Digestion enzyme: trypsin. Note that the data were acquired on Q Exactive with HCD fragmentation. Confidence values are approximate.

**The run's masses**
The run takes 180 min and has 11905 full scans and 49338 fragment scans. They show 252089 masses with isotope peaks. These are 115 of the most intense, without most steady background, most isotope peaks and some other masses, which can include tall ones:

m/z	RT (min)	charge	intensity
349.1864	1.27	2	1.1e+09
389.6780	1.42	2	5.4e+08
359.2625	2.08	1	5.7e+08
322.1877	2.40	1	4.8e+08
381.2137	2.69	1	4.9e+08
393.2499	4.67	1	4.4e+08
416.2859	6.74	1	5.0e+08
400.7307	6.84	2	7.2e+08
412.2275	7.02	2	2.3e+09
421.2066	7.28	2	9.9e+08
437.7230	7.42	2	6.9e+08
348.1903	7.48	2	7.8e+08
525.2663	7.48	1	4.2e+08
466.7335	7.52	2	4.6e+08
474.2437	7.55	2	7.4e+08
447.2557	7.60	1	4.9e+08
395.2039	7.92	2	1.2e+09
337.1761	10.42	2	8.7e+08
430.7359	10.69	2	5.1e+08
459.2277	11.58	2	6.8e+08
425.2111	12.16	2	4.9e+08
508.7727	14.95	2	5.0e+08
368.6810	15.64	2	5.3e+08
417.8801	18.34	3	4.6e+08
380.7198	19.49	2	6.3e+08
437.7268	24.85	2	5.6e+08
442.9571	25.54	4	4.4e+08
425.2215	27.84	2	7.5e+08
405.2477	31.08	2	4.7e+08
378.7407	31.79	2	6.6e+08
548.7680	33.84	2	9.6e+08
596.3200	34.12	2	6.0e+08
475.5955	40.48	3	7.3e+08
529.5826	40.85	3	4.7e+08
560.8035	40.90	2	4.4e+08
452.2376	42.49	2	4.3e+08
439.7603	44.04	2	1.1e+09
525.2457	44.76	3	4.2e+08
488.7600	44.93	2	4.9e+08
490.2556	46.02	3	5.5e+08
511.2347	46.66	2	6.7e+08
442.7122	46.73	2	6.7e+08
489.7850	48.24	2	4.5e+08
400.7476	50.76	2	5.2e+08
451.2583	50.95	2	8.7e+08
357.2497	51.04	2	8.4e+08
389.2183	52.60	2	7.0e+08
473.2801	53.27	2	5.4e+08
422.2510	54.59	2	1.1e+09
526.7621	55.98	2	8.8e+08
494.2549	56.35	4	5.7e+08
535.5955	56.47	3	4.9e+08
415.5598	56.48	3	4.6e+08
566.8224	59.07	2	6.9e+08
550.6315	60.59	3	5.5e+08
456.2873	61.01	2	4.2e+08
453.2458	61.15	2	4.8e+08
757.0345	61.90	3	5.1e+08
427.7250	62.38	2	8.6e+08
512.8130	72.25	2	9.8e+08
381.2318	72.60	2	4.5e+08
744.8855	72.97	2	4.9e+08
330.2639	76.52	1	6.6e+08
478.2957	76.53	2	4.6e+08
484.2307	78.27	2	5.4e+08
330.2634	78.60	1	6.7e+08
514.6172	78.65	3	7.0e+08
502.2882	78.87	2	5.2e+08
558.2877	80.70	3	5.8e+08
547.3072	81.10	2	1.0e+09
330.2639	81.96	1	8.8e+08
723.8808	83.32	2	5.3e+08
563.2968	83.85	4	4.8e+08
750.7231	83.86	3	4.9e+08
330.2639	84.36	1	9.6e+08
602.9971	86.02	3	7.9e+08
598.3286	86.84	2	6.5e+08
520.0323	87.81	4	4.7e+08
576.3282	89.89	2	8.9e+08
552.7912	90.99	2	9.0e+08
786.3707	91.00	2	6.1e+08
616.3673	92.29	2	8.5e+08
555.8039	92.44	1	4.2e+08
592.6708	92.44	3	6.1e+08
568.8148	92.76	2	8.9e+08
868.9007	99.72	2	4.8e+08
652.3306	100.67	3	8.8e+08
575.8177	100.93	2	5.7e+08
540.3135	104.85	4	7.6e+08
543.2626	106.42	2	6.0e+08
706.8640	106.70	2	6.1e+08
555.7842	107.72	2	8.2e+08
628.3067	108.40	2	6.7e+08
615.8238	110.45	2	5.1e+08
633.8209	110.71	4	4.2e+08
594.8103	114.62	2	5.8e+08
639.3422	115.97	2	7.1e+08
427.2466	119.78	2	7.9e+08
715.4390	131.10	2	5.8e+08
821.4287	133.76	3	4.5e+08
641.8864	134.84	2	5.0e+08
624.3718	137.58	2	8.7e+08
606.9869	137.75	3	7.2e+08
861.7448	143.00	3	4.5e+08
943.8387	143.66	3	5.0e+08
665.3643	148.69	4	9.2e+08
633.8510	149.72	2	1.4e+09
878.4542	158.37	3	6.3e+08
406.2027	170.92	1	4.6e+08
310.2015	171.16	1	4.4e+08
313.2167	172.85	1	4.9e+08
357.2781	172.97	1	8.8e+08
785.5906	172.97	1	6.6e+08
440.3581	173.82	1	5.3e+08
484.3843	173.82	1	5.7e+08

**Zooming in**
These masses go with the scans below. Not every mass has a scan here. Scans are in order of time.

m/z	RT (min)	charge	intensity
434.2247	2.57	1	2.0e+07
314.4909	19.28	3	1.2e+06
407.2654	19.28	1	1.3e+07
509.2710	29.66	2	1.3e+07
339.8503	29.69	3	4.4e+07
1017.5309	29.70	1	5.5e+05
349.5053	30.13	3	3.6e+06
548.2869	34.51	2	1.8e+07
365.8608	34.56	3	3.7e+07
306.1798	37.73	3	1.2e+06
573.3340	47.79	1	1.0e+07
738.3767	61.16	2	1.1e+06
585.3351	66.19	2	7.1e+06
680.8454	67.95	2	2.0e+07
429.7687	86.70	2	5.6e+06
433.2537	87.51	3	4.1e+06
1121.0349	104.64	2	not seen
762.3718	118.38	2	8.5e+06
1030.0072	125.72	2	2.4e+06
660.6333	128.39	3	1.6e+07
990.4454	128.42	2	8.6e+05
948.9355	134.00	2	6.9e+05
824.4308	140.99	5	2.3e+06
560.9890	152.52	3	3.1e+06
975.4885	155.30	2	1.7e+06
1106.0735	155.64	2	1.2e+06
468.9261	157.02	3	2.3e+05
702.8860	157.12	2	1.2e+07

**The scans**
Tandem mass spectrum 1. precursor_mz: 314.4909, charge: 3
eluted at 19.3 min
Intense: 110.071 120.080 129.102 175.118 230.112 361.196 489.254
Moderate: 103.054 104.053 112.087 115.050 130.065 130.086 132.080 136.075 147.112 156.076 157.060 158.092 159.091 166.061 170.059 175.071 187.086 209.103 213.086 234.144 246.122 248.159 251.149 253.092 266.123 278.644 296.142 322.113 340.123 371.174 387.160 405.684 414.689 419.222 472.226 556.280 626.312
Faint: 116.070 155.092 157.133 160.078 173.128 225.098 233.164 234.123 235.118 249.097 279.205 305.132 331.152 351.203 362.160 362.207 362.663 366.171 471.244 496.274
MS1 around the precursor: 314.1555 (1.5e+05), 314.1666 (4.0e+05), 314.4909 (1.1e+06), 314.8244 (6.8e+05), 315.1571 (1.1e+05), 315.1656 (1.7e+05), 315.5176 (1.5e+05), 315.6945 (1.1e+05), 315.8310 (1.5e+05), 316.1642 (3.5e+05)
Ions assigned:
110.071 Imm-H
112.087 Imm-R-NH3
158.092 y1-NH3
159.091 Imm-W
173.128 a2
175.118 y1
322.113 int(SDH-H2O)
340.123 int(SDH)
361.196 y2
362.663 y5-NH3++
371.174 y5++
405.684 y6-H2O++
414.689 y6++
471.244 y3-H2O
472.226 y3-NH3
489.254 y3
626.312 y4
Possible peptides:
1. LSDHQWR, 99%

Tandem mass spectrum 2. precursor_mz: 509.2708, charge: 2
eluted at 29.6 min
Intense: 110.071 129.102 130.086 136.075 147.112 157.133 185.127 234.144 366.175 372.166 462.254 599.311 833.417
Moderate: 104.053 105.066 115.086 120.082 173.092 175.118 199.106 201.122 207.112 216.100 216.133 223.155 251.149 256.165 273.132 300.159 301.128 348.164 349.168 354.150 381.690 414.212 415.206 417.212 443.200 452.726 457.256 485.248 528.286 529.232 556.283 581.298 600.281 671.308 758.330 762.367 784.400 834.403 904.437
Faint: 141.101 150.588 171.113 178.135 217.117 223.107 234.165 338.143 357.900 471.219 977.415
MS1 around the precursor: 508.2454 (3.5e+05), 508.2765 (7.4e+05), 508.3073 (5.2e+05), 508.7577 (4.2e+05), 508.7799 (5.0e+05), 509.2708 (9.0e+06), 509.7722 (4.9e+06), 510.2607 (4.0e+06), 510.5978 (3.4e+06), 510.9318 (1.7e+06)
Ions assigned:
110.071 Imm-H
129.102 y1-H2O
130.086 y1-NH3
136.075 Imm-Y
147.112 y1
157.133 a2
185.127 b2
216.133 y2-H2O
217.117 y2-NH3
223.155 int(HL-CO)
234.144 y2
251.149 int(HL)
256.165 b3
273.132 int(YH-CO)
300.159 y5++
301.128 int(YH)
349.168 y3
366.175 int(HLD)
372.166 int(AYH)
381.690 y6++
414.212 int(YHL)
417.212 y7++
443.200 int(AAYH)
452.726 y8++
462.254 y4
485.248 int(AYHL)
528.286 a5
556.283 b5
581.298 y5-H2O
599.311 y5
762.367 y6
784.400 b7
833.417 y7
904.437 y8
Possible peptides:
1. LAAYHLDSK, 99%

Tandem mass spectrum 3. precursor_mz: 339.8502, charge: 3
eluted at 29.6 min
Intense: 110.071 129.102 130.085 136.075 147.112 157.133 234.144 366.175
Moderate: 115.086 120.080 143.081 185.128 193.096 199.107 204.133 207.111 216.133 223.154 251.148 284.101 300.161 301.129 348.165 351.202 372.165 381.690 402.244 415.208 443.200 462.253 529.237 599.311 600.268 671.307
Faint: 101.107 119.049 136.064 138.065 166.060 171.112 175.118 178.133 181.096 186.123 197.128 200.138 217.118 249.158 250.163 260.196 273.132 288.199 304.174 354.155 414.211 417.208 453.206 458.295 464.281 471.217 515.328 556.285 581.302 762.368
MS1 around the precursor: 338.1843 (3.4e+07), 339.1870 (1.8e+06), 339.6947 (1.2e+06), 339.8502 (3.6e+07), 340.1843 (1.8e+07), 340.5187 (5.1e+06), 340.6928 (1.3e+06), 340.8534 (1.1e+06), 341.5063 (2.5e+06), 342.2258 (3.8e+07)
The same neutral mass as scan 2, in a different charge state and at about the same time. Recurring here: scan 2's y1, y2, y4, y5, y5++, y6, y6++ and y7++.
Ions assigned:
101.107 Imm-K
110.071 Imm-H
115.086 int(AA-CO)
129.102 y1-H2O
130.085 y1-NH3
136.075 Imm-Y
143.081 int(AA)
147.112 y1
157.133 a2
185.128 b2
216.133 y2-H2O
217.118 y2-NH3
223.154 int(HL-CO)
234.144 y2
251.148 int(HL)
273.132 int(YH-CO)
300.161 y5++
301.129 int(YH)
366.175 int(HLD)
372.165 int(AYH)
381.690 y6++
414.211 int(YHL)
417.208 y7++
443.200 int(AAYH)
453.206 int(HLDS)
462.253 y4
529.237 int(YHLD)
556.285 b5
581.302 y5-H2O
599.311 y5
762.368 y6
Possible peptides:
1. LAAYHLDSK, 99%

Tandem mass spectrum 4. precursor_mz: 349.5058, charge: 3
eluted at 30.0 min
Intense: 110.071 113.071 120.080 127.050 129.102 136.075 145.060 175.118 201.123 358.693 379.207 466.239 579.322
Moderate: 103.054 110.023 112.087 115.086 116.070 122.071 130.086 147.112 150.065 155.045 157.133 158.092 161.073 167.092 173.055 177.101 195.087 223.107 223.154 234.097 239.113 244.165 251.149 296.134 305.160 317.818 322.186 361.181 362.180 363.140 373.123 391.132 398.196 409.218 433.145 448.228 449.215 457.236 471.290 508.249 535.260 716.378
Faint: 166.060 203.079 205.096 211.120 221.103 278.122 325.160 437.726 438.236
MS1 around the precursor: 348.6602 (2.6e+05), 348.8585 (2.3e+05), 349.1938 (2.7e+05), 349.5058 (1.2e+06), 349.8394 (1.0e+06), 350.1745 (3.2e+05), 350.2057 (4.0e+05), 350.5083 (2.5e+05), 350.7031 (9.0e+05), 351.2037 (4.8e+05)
Ions assigned:
110.071 Imm-H
112.087 Imm-R-NH3
120.080 Imm-F
145.060 a2
155.045 b2-H2O
158.092 y1-NH3
173.055 b2
175.118 y1
177.101 int(GF-CO)
201.123 int(LS)
205.096 int(GF)
211.120 int(TH-CO)
221.103 int(TH-H2O)
223.154 int(HL-CO)
239.113 int(TH)
251.149 int(HL)
278.122 int(GTH-H2O)
296.134 int(GTH)
305.160 y2-NH3
322.186 y2
358.693 y6++
362.180 y3-NH3
379.207 y3
409.218 y7++
437.726 y8++
448.228 y4-H2O
449.215 y4-NH3
457.236 y9-H2O++
466.239 y4
579.322 y5
716.378 y6
Possible peptides:
1. DGGTHLSGFR, 99%

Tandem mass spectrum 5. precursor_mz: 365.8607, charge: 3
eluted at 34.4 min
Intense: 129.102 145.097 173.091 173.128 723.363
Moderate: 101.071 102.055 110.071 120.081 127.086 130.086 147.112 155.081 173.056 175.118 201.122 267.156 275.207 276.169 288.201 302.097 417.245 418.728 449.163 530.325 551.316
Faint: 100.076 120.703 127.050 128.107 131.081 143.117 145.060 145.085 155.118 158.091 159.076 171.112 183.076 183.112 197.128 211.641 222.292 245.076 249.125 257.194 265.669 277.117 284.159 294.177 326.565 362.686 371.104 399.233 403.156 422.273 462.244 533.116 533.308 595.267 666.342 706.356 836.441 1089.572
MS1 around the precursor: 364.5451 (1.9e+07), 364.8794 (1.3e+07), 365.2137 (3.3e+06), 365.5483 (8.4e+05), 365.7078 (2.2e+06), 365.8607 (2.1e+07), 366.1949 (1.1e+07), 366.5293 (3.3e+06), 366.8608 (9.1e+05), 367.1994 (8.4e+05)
Ions assigned:
102.055 Imm-E
120.081 Imm-F
129.102 y1-H2O
130.086 y1-NH3
131.081 int(AS-CO)
143.117 int(LG-CO)
145.060 int(GD-CO)
145.097 a2
147.112 y1
155.081 b2-H2O
159.076 int(AS)
171.112 int(LG)
173.056 int(GD)
173.091 b2
173.128 int(SL-CO)
183.112 int(SL-H2O)
201.122 int(SL)
211.641 y3++
245.076 int(DE)
257.194 y2-H2O
267.156 y4-H2O++
275.207 y2
276.169 int(FK)
277.117 int(EF)
302.097 int(GDE)
418.728 y7++
422.273 y3
449.163 int(GDEF)
462.244 y8++
533.308 y4-H2O
551.316 y4
666.342 y5
723.363 y6
836.441 y7
Possible peptides:
1. TASLGDEFKK, 99%

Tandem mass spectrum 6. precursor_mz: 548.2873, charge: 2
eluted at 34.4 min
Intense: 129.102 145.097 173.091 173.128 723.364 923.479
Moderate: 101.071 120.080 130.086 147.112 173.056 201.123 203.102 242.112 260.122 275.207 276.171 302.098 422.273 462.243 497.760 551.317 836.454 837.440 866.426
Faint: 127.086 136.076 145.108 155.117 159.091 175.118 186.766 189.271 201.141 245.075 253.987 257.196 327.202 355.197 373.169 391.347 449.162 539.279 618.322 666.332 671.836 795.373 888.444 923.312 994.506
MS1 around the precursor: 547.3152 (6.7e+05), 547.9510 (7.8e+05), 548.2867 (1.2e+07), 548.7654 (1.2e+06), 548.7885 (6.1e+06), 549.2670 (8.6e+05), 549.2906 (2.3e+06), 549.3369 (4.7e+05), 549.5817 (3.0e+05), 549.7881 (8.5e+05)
Same neutral mass as scan 5, in a different charge state and at about the same time. Shared peaks include that scan's b2, y1, y2, y3, y4, y6, y7 and y8++.
Ions assigned:
120.080 Imm-F
129.102 y1-H2O
130.086 y1-NH3
145.097 a2
147.112 y1
173.056 int(GD)
173.091 b2
173.128 int(SL-CO)
201.123 int(SL)
242.112 b3-H2O
245.075 int(DE)
257.196 y2-H2O
260.122 b3
275.207 y2
276.171 int(FK)
302.098 int(GDE)
355.197 b4-H2O
373.169 int(SLGD)
422.273 y3
449.162 int(GDEF)
462.243 y8++
497.760 y9++
539.279 precursor-H2O++
551.317 y4
723.364 y6
836.454 y7
923.479 y8
Possible peptides:
1. TASLGDEFKK, 99%

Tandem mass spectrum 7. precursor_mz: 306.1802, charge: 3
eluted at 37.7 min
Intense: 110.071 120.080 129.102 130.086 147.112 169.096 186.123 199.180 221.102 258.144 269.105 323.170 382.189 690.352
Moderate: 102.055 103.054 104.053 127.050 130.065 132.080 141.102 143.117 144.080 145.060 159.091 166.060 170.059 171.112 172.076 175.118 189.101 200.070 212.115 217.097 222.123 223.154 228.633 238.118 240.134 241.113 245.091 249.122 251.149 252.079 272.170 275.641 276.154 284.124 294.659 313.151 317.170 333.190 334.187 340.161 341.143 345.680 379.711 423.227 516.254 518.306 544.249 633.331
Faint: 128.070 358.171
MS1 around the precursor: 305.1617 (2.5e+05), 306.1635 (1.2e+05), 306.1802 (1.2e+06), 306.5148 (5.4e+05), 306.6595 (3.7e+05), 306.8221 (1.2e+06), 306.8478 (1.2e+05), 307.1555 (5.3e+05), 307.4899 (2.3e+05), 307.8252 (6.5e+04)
Ions assigned:
129.102 y1-H2O
130.086 y1-NH3
147.112 y1
159.091 Imm-W
199.180 a2
317.170 y4++
333.190 y2
345.680 y5++
358.171 int(GDK[+57.0215])
518.306 y3
544.249 int(GDK[+57.0215]W)
633.331 y4
690.352 y5
Possible peptides:
1. LLGDK[+57.0215]WK, 90%

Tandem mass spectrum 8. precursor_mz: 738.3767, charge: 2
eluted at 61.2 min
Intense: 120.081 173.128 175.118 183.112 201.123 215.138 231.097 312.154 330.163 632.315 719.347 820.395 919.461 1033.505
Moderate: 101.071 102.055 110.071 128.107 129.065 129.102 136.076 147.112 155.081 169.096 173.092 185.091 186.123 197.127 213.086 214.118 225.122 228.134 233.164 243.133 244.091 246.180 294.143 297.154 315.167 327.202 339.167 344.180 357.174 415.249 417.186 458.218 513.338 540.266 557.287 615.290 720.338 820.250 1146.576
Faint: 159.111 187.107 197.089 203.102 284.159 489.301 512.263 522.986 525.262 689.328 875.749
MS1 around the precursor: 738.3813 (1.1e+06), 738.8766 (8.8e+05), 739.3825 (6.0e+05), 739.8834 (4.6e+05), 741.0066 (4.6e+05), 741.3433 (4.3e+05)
Ions assigned:
102.055 Imm-E
173.128 a2
175.118 y1
183.112 b2-H2O
185.091 int(SP)
186.123 int(NV-CO)
201.123 b2
203.102 int(TE-CO)
213.086 int(TE-H2O)
214.118 int(NV)
215.138 int(EI-CO)
225.122 int(EI-H2O)
228.134 int(IN)
231.097 int(TE)
243.133 int(EI)
297.154 int(NVT-H2O)
312.154 b3-H2O
315.167 int(NVT)
327.202 int(INV)
330.163 b3
339.167 int(EIN-H2O)
344.180 int(TEI)
357.174 int(EIN)
417.186 y3-NH3
540.266 b5-NH3
557.287 b5
615.290 y5-NH3
632.315 y5
719.347 y6
820.395 y7
919.461 y8
1033.505 y9
Possible peptides:
1. VTEINVTSPTC[+57.0215]VR, 99%

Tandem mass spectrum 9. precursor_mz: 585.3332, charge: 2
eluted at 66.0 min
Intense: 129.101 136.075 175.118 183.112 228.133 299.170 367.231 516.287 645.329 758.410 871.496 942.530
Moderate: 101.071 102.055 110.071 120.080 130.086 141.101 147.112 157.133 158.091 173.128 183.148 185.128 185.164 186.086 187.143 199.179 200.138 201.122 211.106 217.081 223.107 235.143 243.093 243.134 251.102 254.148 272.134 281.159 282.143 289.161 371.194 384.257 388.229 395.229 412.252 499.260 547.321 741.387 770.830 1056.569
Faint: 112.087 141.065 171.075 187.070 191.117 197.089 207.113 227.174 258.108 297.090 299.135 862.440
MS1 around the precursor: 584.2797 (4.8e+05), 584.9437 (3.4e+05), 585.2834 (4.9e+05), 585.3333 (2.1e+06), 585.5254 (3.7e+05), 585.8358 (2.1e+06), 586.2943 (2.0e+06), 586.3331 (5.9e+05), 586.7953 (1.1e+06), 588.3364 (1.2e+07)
Ions assigned:
101.071 Imm-Q
102.055 Imm-E
112.087 Imm-R-NH3
157.133 int(AI-CO)
158.091 y1-NH3
175.118 y1
185.128 int(AI)
186.086 int(NA)
199.179 int(IL-CO)
200.138 a2
211.106 b2-NH3
227.174 int(IL)
228.133 b2
243.134 int(LE)
258.108 int(EQ)
272.134 y2-NH3
281.159 b3-H2O
282.143 b3-NH3
289.161 y2
299.170 b3
371.194 y6-NH3++
384.257 a4
388.229 y3
395.229 b4-NH3
412.252 b4
499.260 y4-NH3
516.287 y4
645.329 y5
741.387 y6-NH3
758.410 y6
871.496 y7
942.530 y8
1056.569 y9
Possible peptides:
1. INAILEQVNR, 99%

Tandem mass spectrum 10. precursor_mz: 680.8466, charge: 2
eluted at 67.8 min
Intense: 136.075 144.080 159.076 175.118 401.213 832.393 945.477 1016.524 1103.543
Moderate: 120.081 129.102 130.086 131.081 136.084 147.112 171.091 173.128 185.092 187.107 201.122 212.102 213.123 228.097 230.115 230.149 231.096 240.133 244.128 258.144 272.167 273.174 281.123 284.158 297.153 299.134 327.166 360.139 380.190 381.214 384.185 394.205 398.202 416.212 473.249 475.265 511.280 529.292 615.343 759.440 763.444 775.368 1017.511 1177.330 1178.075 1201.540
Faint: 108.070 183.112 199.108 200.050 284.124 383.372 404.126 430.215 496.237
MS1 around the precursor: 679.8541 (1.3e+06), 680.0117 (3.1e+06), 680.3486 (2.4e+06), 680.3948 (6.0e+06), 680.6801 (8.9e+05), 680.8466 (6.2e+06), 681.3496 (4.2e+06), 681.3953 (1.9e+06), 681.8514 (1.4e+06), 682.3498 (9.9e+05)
Ions assigned:
131.081 a2
159.076 b2
175.118 y1
187.107 int(VS)
230.149 a3
240.133 b3-H2O
244.128 int(GVS)
258.144 b3
327.166 b4-H2O
384.185 y3-NH3
398.202 b5-H2O
401.213 y3
416.212 b5
473.249 y8++
511.280 b6-H2O
529.292 b6
615.343 y5
775.368 y6
832.393 y7
945.477 y8
1016.524 y9
1103.543 y10
Possible peptides:
1. TGVSALGC[+57.0215]TLPER, 99%

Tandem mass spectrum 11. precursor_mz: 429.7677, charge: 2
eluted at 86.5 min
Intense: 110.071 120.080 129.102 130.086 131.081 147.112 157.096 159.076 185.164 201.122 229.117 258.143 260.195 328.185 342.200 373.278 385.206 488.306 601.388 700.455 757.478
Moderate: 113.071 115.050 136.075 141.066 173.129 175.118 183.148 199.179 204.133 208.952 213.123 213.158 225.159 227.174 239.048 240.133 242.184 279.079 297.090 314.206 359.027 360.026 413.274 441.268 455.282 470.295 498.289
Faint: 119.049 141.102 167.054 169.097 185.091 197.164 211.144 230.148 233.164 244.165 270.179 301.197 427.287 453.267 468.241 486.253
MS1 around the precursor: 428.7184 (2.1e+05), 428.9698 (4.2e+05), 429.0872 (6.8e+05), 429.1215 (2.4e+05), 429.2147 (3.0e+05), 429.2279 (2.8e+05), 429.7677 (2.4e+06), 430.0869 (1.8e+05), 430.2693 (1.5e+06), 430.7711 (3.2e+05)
Ions assigned:
129.102 y1-H2O
130.086 y1-NH3
131.081 a2
141.066 b2-H2O
147.112 y1
157.096 int(GV)
159.076 b2
185.164 int(VI-CO)
199.179 int(IL-CO)
201.122 int(ID-CO)
213.158 int(VI)
227.174 int(IL)
229.117 int(ID)
230.148 a3
240.133 b3-H2O
242.184 y2-H2O
258.143 b3
260.195 y2
270.179 int(GVI)
301.197 y5++
328.185 int(VID)
342.200 int(IDI)
373.278 y3
385.206 int(GVID)
441.268 int(VIDI)
455.282 int(IDIL)
468.241 b5-H2O
470.295 y4-H2O
486.253 b5
488.306 y4
601.388 y5
700.455 y6
757.478 y7
Possible peptides:
1. TGVIDILK, 99%

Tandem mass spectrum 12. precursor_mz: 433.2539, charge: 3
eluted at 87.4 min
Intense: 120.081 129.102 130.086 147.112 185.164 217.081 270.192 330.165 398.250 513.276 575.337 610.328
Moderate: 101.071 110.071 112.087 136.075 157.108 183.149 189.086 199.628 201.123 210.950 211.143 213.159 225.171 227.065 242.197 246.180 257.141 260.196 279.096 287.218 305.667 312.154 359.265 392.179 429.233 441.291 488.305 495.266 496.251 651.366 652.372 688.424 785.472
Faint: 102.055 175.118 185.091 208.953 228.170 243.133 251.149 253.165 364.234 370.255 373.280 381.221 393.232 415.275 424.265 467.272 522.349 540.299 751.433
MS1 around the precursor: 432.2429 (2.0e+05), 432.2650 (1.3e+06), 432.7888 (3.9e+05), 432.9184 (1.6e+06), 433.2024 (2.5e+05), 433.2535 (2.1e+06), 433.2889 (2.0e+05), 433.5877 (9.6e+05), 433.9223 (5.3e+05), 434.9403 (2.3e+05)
Ions assigned:
101.071 Imm-Q
102.055 Imm-E
112.087 Imm-R-NH3
129.102 y1-H2O
130.086 y1-NH3
147.112 y1
183.149 int(PL-CO)
185.164 int(LV-CO)
189.086 int(SE-CO)
199.628 b3++
201.123 int(LS)
211.143 int(PL)
213.159 int(LV)
217.081 int(SE)
228.170 y2-H2O
242.197 a2
243.133 int(EL)
246.180 y2
253.165 b2-NH3
257.141 b4++
270.192 b2
305.667 b5++
312.154 int(LSE-H2O)
330.165 int(LSE)
359.265 y3
370.255 a3
381.221 b3-NH3
398.250 b3
429.233 int(SELV)
488.305 y4
495.266 b4-H2O
496.251 b4-NH3
513.276 b4
540.299 int(PLSEL)
575.337 y5
610.328 b5
688.424 y6
785.472 y7
Possible peptides:
1. RLQDPLSELVK, 99%

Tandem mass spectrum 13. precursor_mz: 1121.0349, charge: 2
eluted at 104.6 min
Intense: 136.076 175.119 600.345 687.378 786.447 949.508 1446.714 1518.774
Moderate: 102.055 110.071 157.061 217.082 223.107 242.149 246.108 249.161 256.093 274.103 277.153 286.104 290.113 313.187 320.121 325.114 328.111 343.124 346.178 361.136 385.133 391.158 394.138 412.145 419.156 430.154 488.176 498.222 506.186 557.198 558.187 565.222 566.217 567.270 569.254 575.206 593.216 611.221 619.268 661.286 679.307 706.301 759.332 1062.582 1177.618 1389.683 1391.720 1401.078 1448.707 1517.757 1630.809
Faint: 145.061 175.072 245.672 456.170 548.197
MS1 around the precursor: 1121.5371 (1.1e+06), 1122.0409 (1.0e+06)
Ions assigned:
102.055 Imm-E
136.076 Imm-Y
145.061 int(GS)
157.061 b2-H2O
175.072 b2
175.119 y1
217.082 int(SE)
242.149 int(QI)
249.161 int(YL-CO)
256.093 int(SEG-H2O)
274.103 int(SEG)
277.153 int(YL)
286.104 b3-H2O
328.111 int(PDD)
343.124 b4-H2O
361.136 b4
385.133 int(GPDD)
430.154 b5-H2O
593.216 b6-H2O
600.345 y5
611.221 b6
687.378 y6
706.301 b7-H2O
786.447 y7
949.508 y8
1062.582 y9
1177.618 y10
1389.683 y12
1446.714 y13
1517.757 y14
Possible peptides:
1. SSEGSYLAGPDDIYVSPSQIR, 99%

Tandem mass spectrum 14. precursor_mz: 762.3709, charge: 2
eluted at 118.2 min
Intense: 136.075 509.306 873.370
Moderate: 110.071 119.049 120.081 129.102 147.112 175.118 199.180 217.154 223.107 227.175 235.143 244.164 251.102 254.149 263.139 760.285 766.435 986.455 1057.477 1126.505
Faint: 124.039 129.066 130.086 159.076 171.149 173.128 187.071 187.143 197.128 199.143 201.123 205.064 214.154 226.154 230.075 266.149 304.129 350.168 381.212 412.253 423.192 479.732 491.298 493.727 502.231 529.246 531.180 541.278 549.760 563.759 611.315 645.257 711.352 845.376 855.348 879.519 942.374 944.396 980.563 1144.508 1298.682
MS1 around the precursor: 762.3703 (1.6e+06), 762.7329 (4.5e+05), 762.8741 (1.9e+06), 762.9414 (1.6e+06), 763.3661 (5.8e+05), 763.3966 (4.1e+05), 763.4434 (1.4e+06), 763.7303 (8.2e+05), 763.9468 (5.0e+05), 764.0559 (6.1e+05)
Ions assigned:
110.071 Imm-H
136.075 Imm-Y
159.076 int(TG)
199.143 y2-H2O
217.154 y2
223.107 int(SY-CO)
235.143 int(YV-CO)
251.102 int(SY)
263.139 int(YV)
350.168 int(SYV)
493.727 b9++
529.246 b10++
531.180 int(HYDD)
563.759 b11-H2O++
645.257 b6
760.285 b7
845.376 a8
855.348 b8-H2O
873.370 b8
986.455 b9
1057.477 b10
1126.505 b11-H2O
1144.508 b11
Possible peptides:
1. ATGHYDDILASYVV, 99%
Probable second peptide in the scan: LIGNFTLSGIPPAPK [z=2] - y1 147.112, b2 227.175, y2 244.164, y4 412.253, y5 509.306, y8 766.435, y9 879.519, y10 980.563

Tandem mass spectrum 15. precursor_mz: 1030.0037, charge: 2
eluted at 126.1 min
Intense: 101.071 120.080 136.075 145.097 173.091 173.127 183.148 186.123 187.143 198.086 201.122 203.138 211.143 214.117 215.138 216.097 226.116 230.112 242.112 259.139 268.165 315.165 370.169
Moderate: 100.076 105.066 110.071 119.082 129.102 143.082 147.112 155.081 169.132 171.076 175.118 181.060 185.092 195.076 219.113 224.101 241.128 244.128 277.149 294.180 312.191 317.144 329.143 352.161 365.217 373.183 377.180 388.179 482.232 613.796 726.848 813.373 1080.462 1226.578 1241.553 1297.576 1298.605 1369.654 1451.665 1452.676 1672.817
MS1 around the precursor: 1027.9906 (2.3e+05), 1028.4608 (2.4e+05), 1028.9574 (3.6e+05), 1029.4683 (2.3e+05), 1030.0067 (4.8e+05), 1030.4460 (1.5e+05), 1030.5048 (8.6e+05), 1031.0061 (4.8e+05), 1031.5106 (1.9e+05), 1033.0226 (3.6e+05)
Ions assigned: nothing assigned
Possible peptides: unidentified

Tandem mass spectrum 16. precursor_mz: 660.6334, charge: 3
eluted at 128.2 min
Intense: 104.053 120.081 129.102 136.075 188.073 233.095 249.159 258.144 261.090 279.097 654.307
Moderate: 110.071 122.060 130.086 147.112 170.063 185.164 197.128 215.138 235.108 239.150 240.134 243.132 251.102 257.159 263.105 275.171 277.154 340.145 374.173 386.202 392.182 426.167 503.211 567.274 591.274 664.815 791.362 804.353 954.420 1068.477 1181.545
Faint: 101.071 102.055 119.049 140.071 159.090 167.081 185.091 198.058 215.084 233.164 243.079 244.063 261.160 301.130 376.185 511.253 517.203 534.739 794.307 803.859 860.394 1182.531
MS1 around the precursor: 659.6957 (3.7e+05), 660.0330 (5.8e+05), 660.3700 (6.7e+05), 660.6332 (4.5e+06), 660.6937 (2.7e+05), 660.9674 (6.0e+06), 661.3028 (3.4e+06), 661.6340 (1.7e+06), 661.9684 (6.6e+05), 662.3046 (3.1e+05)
Ions assigned:
101.071 Imm-Q
102.055 Imm-E
104.053 Imm-M
110.071 Imm-H
120.081 Imm-F
129.102 y1-H2O
130.086 y1-NH3
136.075 Imm-Y
147.112 y1
215.138 int(EL-CO)
233.095 a2
233.164 int(FL-CO)
243.079 b2-H2O
243.132 int(EL)
249.159 int(LY-CO)
251.102 int(SY)
257.159 y2-H2O
258.144 y2-NH3
261.090 b2
261.160 int(FL)
275.171 y2
277.154 int(LY)
279.097 int(YD)
301.130 int(YH)
374.173 b3
376.185 int(DFL)
386.202 y3-H2O
392.182 int(LYD)
426.167 int(YDF)
517.203 int(HSYE)
534.739 y8++
567.274 y4
591.274 y9++
654.307 y5
664.815 y10++
791.362 y6
803.859 y12++
860.394 y13++
954.420 y7
1068.477 y8
1181.545 y9
Possible peptides:
1. MELYDFLNYHSYEQK, 99%

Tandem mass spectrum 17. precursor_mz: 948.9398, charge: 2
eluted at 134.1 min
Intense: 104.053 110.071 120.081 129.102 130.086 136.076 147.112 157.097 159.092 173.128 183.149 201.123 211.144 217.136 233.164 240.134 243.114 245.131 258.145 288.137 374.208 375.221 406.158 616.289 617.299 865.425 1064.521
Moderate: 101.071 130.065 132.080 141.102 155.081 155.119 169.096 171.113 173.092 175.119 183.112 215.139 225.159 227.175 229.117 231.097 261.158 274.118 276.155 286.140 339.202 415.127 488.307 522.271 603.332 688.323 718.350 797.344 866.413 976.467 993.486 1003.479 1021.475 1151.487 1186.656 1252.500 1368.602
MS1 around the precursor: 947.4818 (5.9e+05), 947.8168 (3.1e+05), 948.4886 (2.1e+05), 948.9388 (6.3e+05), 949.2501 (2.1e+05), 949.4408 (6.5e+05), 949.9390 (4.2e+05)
Ions assigned:
101.071 Imm-Q
104.053 Imm-M
120.081 Imm-F
129.102 a2
130.086 y1-NH3
147.112 y1
157.097 b2
258.145 y2-H2O
276.155 y2
288.137 b3
375.221 y3
488.307 y4
603.332 y5
865.425 y7
976.467 y8-NH3
993.486 y8
1064.521 y9
Possible peptides:
1. GVMLEDGMAQFDDIVEK, 99%

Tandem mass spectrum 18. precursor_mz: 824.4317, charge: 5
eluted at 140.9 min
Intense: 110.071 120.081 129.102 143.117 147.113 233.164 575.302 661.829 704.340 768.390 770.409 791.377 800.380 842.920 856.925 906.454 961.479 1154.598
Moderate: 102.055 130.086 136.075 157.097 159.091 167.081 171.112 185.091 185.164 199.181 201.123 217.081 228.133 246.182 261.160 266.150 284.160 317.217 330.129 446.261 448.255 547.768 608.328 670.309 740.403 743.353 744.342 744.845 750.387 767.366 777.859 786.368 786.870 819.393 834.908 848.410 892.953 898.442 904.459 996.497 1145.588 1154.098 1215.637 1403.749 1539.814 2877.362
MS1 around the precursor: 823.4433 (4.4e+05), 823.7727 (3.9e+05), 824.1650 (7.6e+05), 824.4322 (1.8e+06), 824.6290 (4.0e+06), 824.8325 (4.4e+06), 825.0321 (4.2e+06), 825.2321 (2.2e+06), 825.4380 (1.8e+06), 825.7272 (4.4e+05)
Ions assigned:
102.055 Imm-E
110.071 Imm-H
120.081 Imm-F
129.102 y1-H2O
130.086 y1-NH3
136.075 Imm-Y
143.117 int(IG-CO)
147.113 y1
157.097 int(PS-CO)
167.081 int(PS-H2O)
171.112 int(IG)
185.091 int(PS)
201.123 int(LS)
217.081 int(SE)
228.133 int(NL)
233.164 a2
246.182 y2
261.160 b2
266.150 int(VPS-H2O)
284.160 int(VPS)
317.217 y3
330.129 int(EEA)
446.261 y4
547.768 b9++
575.302 y5
661.829 b11++
704.340 y6
743.353 b12++
770.409 y15++
791.377 y7
800.380 b13++
848.410 b14-NH3++
856.925 b14++
904.459 y8
906.454 b15++
961.479 y9
1145.588 y22-NH3++
1154.098 y22++
1154.598 y22++ M+1
1539.814 y15
Possible peptides:
1. LFNNKPNEHLDYNLVPSVIFSHPPIGTIGLSEEEAVK, 90%

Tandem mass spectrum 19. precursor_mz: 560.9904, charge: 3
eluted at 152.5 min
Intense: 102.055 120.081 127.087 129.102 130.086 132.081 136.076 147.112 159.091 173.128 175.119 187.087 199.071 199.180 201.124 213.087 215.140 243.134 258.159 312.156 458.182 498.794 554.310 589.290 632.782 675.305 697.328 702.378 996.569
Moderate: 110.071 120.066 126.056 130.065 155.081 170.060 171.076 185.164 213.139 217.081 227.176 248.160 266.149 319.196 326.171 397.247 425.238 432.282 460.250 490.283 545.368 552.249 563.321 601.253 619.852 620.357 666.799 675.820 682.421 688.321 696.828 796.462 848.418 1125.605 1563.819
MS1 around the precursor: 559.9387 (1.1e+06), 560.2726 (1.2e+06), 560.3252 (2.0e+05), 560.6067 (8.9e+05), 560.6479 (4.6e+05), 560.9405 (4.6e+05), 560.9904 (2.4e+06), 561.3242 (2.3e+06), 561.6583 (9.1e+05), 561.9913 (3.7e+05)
Ions assigned:
102.055 a1
110.071 Imm-H
129.102 y1-H2O
130.086 y1-NH3
147.112 y1
199.071 b2-H2O
217.081 b2
248.160 y2
312.156 b3-H2O
319.196 y3
425.238 b4-H2O
432.282 y4
490.283 y9-NH3++
498.794 y9++
545.368 y5
554.310 y10-H2O++
563.321 y10++
619.852 y11++
620.357 y11++ M+1
682.421 y6
796.462 y7
996.569 y9
1125.605 y10
Possible peptides:
1. ESLIIETVNHLLATK, 99%

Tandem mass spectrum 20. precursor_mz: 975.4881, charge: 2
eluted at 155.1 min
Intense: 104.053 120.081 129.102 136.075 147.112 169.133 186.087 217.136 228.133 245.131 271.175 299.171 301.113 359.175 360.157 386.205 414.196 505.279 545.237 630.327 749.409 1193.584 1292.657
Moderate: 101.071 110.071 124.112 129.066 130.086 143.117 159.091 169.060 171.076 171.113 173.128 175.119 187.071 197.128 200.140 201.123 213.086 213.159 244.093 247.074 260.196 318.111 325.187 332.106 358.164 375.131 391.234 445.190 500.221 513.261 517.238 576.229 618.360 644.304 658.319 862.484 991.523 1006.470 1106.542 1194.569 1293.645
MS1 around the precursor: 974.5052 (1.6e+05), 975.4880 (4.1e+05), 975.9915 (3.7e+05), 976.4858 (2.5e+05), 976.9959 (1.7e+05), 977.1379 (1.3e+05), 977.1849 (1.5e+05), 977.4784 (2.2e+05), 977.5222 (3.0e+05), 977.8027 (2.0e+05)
Ions assigned: nothing assigned
Possible peptides: no peptide assigned

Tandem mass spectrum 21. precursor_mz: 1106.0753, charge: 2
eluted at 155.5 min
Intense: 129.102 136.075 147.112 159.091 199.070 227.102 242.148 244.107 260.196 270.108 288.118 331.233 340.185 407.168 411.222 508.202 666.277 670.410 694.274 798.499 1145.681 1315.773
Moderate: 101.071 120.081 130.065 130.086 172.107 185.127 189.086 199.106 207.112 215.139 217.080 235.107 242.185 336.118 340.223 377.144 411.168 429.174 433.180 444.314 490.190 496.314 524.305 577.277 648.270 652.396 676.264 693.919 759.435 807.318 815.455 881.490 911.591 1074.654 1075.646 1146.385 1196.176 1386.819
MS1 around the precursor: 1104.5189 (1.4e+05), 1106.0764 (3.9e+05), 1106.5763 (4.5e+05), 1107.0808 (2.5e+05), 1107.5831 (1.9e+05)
Ions assigned:
129.102 y1-H2O
130.086 y1-NH3
136.075 Imm-Y
147.112 y1
159.091 Imm-W
185.127 int(IA)
189.086 a2
199.070 b2-H2O
199.106 int(PE-CO)
207.112 int(AY-CO)
217.080 b2
227.102 int(PE)
235.107 int(AY)
242.148 int(AGI)
242.185 y2-H2O
244.107 int(GW)
260.196 y2
270.108 b3-H2O
288.118 b3
331.233 y3
340.185 int(PEI)
407.168 int(YGW)
411.222 int(PEIA)
433.180 b4-H2O
444.314 y4
490.190 b5-H2O
508.202 b5
524.305 int(PEIAL)
652.396 y6-H2O
670.410 y6
676.264 b6-H2O
693.919 y13++
694.274 b6
759.435 y14++
798.499 y7
807.318 b7-H2O
911.591 y8
1074.654 y9
1145.681 y10
1315.773 y12
1386.819 y13
Possible peptides:
1. DTAYGWMAGIAYLKPEIALK, 99%

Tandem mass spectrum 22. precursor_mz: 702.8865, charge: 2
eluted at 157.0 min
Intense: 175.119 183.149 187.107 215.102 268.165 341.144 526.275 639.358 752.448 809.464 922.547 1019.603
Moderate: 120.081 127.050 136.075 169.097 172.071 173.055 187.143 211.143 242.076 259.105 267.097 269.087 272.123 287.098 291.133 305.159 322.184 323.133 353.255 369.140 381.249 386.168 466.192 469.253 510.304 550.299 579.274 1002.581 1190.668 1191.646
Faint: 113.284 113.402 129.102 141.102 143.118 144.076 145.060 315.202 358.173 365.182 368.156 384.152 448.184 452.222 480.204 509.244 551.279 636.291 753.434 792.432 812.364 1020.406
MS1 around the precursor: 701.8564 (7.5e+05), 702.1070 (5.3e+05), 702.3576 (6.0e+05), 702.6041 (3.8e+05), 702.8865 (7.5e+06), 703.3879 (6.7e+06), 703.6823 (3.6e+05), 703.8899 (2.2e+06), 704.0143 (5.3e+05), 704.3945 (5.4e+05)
Ions assigned:
120.081 Imm-F
144.076 int(GN-CO)
145.060 int(DG-CO)
172.071 int(GN)
173.055 int(DG)
175.119 y1
183.149 int(PL-CO)
187.107 a2
211.143 int(PL)
215.102 b2
268.165 int(PLG)
272.123 b3
287.098 int(DGN)
305.159 y2-NH3
322.184 y2
358.173 a4
368.156 b4-H2O
369.140 b4-NH3
381.249 int(PLGL)
384.152 int(DGNP)
386.168 b4
466.192 b5-NH3
469.253 y3
509.244 y4-NH3
510.304 y9++
526.275 y4
579.274 b6-NH3
636.291 b7-NH3
639.358 y5
752.448 y6
792.432 y7-NH3
809.464 y7
922.547 y8
1002.581 y9-NH3
1019.603 y9
1190.668 y11
Possible peptides:
1. VDGNPLGLIGFFR, 99%

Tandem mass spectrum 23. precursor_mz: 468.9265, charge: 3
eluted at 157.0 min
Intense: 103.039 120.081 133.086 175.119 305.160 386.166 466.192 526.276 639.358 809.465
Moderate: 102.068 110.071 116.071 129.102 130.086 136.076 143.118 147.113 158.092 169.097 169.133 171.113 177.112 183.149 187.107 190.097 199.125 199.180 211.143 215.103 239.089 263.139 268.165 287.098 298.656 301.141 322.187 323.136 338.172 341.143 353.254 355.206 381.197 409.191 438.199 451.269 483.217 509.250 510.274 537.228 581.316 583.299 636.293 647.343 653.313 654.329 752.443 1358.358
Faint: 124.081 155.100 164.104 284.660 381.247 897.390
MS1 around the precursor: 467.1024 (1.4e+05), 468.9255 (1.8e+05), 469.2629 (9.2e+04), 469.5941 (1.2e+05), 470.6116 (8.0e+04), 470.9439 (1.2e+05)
Same neutral mass as scan 22, in a different charge state and at about the same time. Recurring here: that scan's b2, b4, y1, y2, y4, y5, y6 and y7.
Ions assigned:
120.081 Imm-F
143.118 int(LG-CO)
158.092 y1-NH3
171.113 int(LG)
175.119 y1
183.149 int(PL-CO)
187.107 a2
211.143 int(PL)
215.103 b2
268.165 int(PLG)
287.098 int(DGN)
305.160 y2-NH3
322.187 y2
381.247 int(PLGL)
386.166 b4
466.192 b5-NH3
483.217 b5
509.250 y4-NH3
526.276 y4
636.293 b7-NH3
639.358 y5
752.443 y6
809.465 y7
Possible peptides:
1. VDGNPLGLIGFFR, 99%

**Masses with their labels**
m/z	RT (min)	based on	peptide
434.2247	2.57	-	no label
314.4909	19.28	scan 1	LSDHQWR
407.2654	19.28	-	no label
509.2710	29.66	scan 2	LAAYHLDSK
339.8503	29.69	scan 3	LAAYHLDSK
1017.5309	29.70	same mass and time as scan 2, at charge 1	LAAYHLDSK
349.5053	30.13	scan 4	DGGTHLSGFR
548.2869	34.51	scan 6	TASLGDEFKK
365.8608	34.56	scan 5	TASLGDEFKK
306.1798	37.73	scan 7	LLGDK[+57.0215]WK
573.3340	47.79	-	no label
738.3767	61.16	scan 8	VTEINVTSPTC[+57.0215]VR
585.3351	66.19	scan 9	INAILEQVNR
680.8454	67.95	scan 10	TGVSALGC[+57.0215]TLPER
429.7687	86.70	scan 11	TGVIDILK
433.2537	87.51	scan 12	RLQDPLSELVK
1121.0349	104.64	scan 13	SSEGSYLAGPDDIYVSPSQIR
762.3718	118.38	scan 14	ATGHYDDILASYVV
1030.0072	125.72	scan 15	no label
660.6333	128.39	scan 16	MELYDFLNYHSYEQK
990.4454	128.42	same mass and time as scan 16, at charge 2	MELYDFLNYHSYEQK
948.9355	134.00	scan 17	GVMLEDGMAQFDDIVEK
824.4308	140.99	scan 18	LFNNKPNEHLDYNLVPSVIFSHPPIGTIGLSEEEAVK
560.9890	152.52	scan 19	ESLIIETVNHLLATK
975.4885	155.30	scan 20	no label
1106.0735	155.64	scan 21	DTAYGWMAGIAYLKPEIALK
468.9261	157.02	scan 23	VDGNPLGLIGFFR
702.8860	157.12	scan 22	VDGNPLGLIGFFR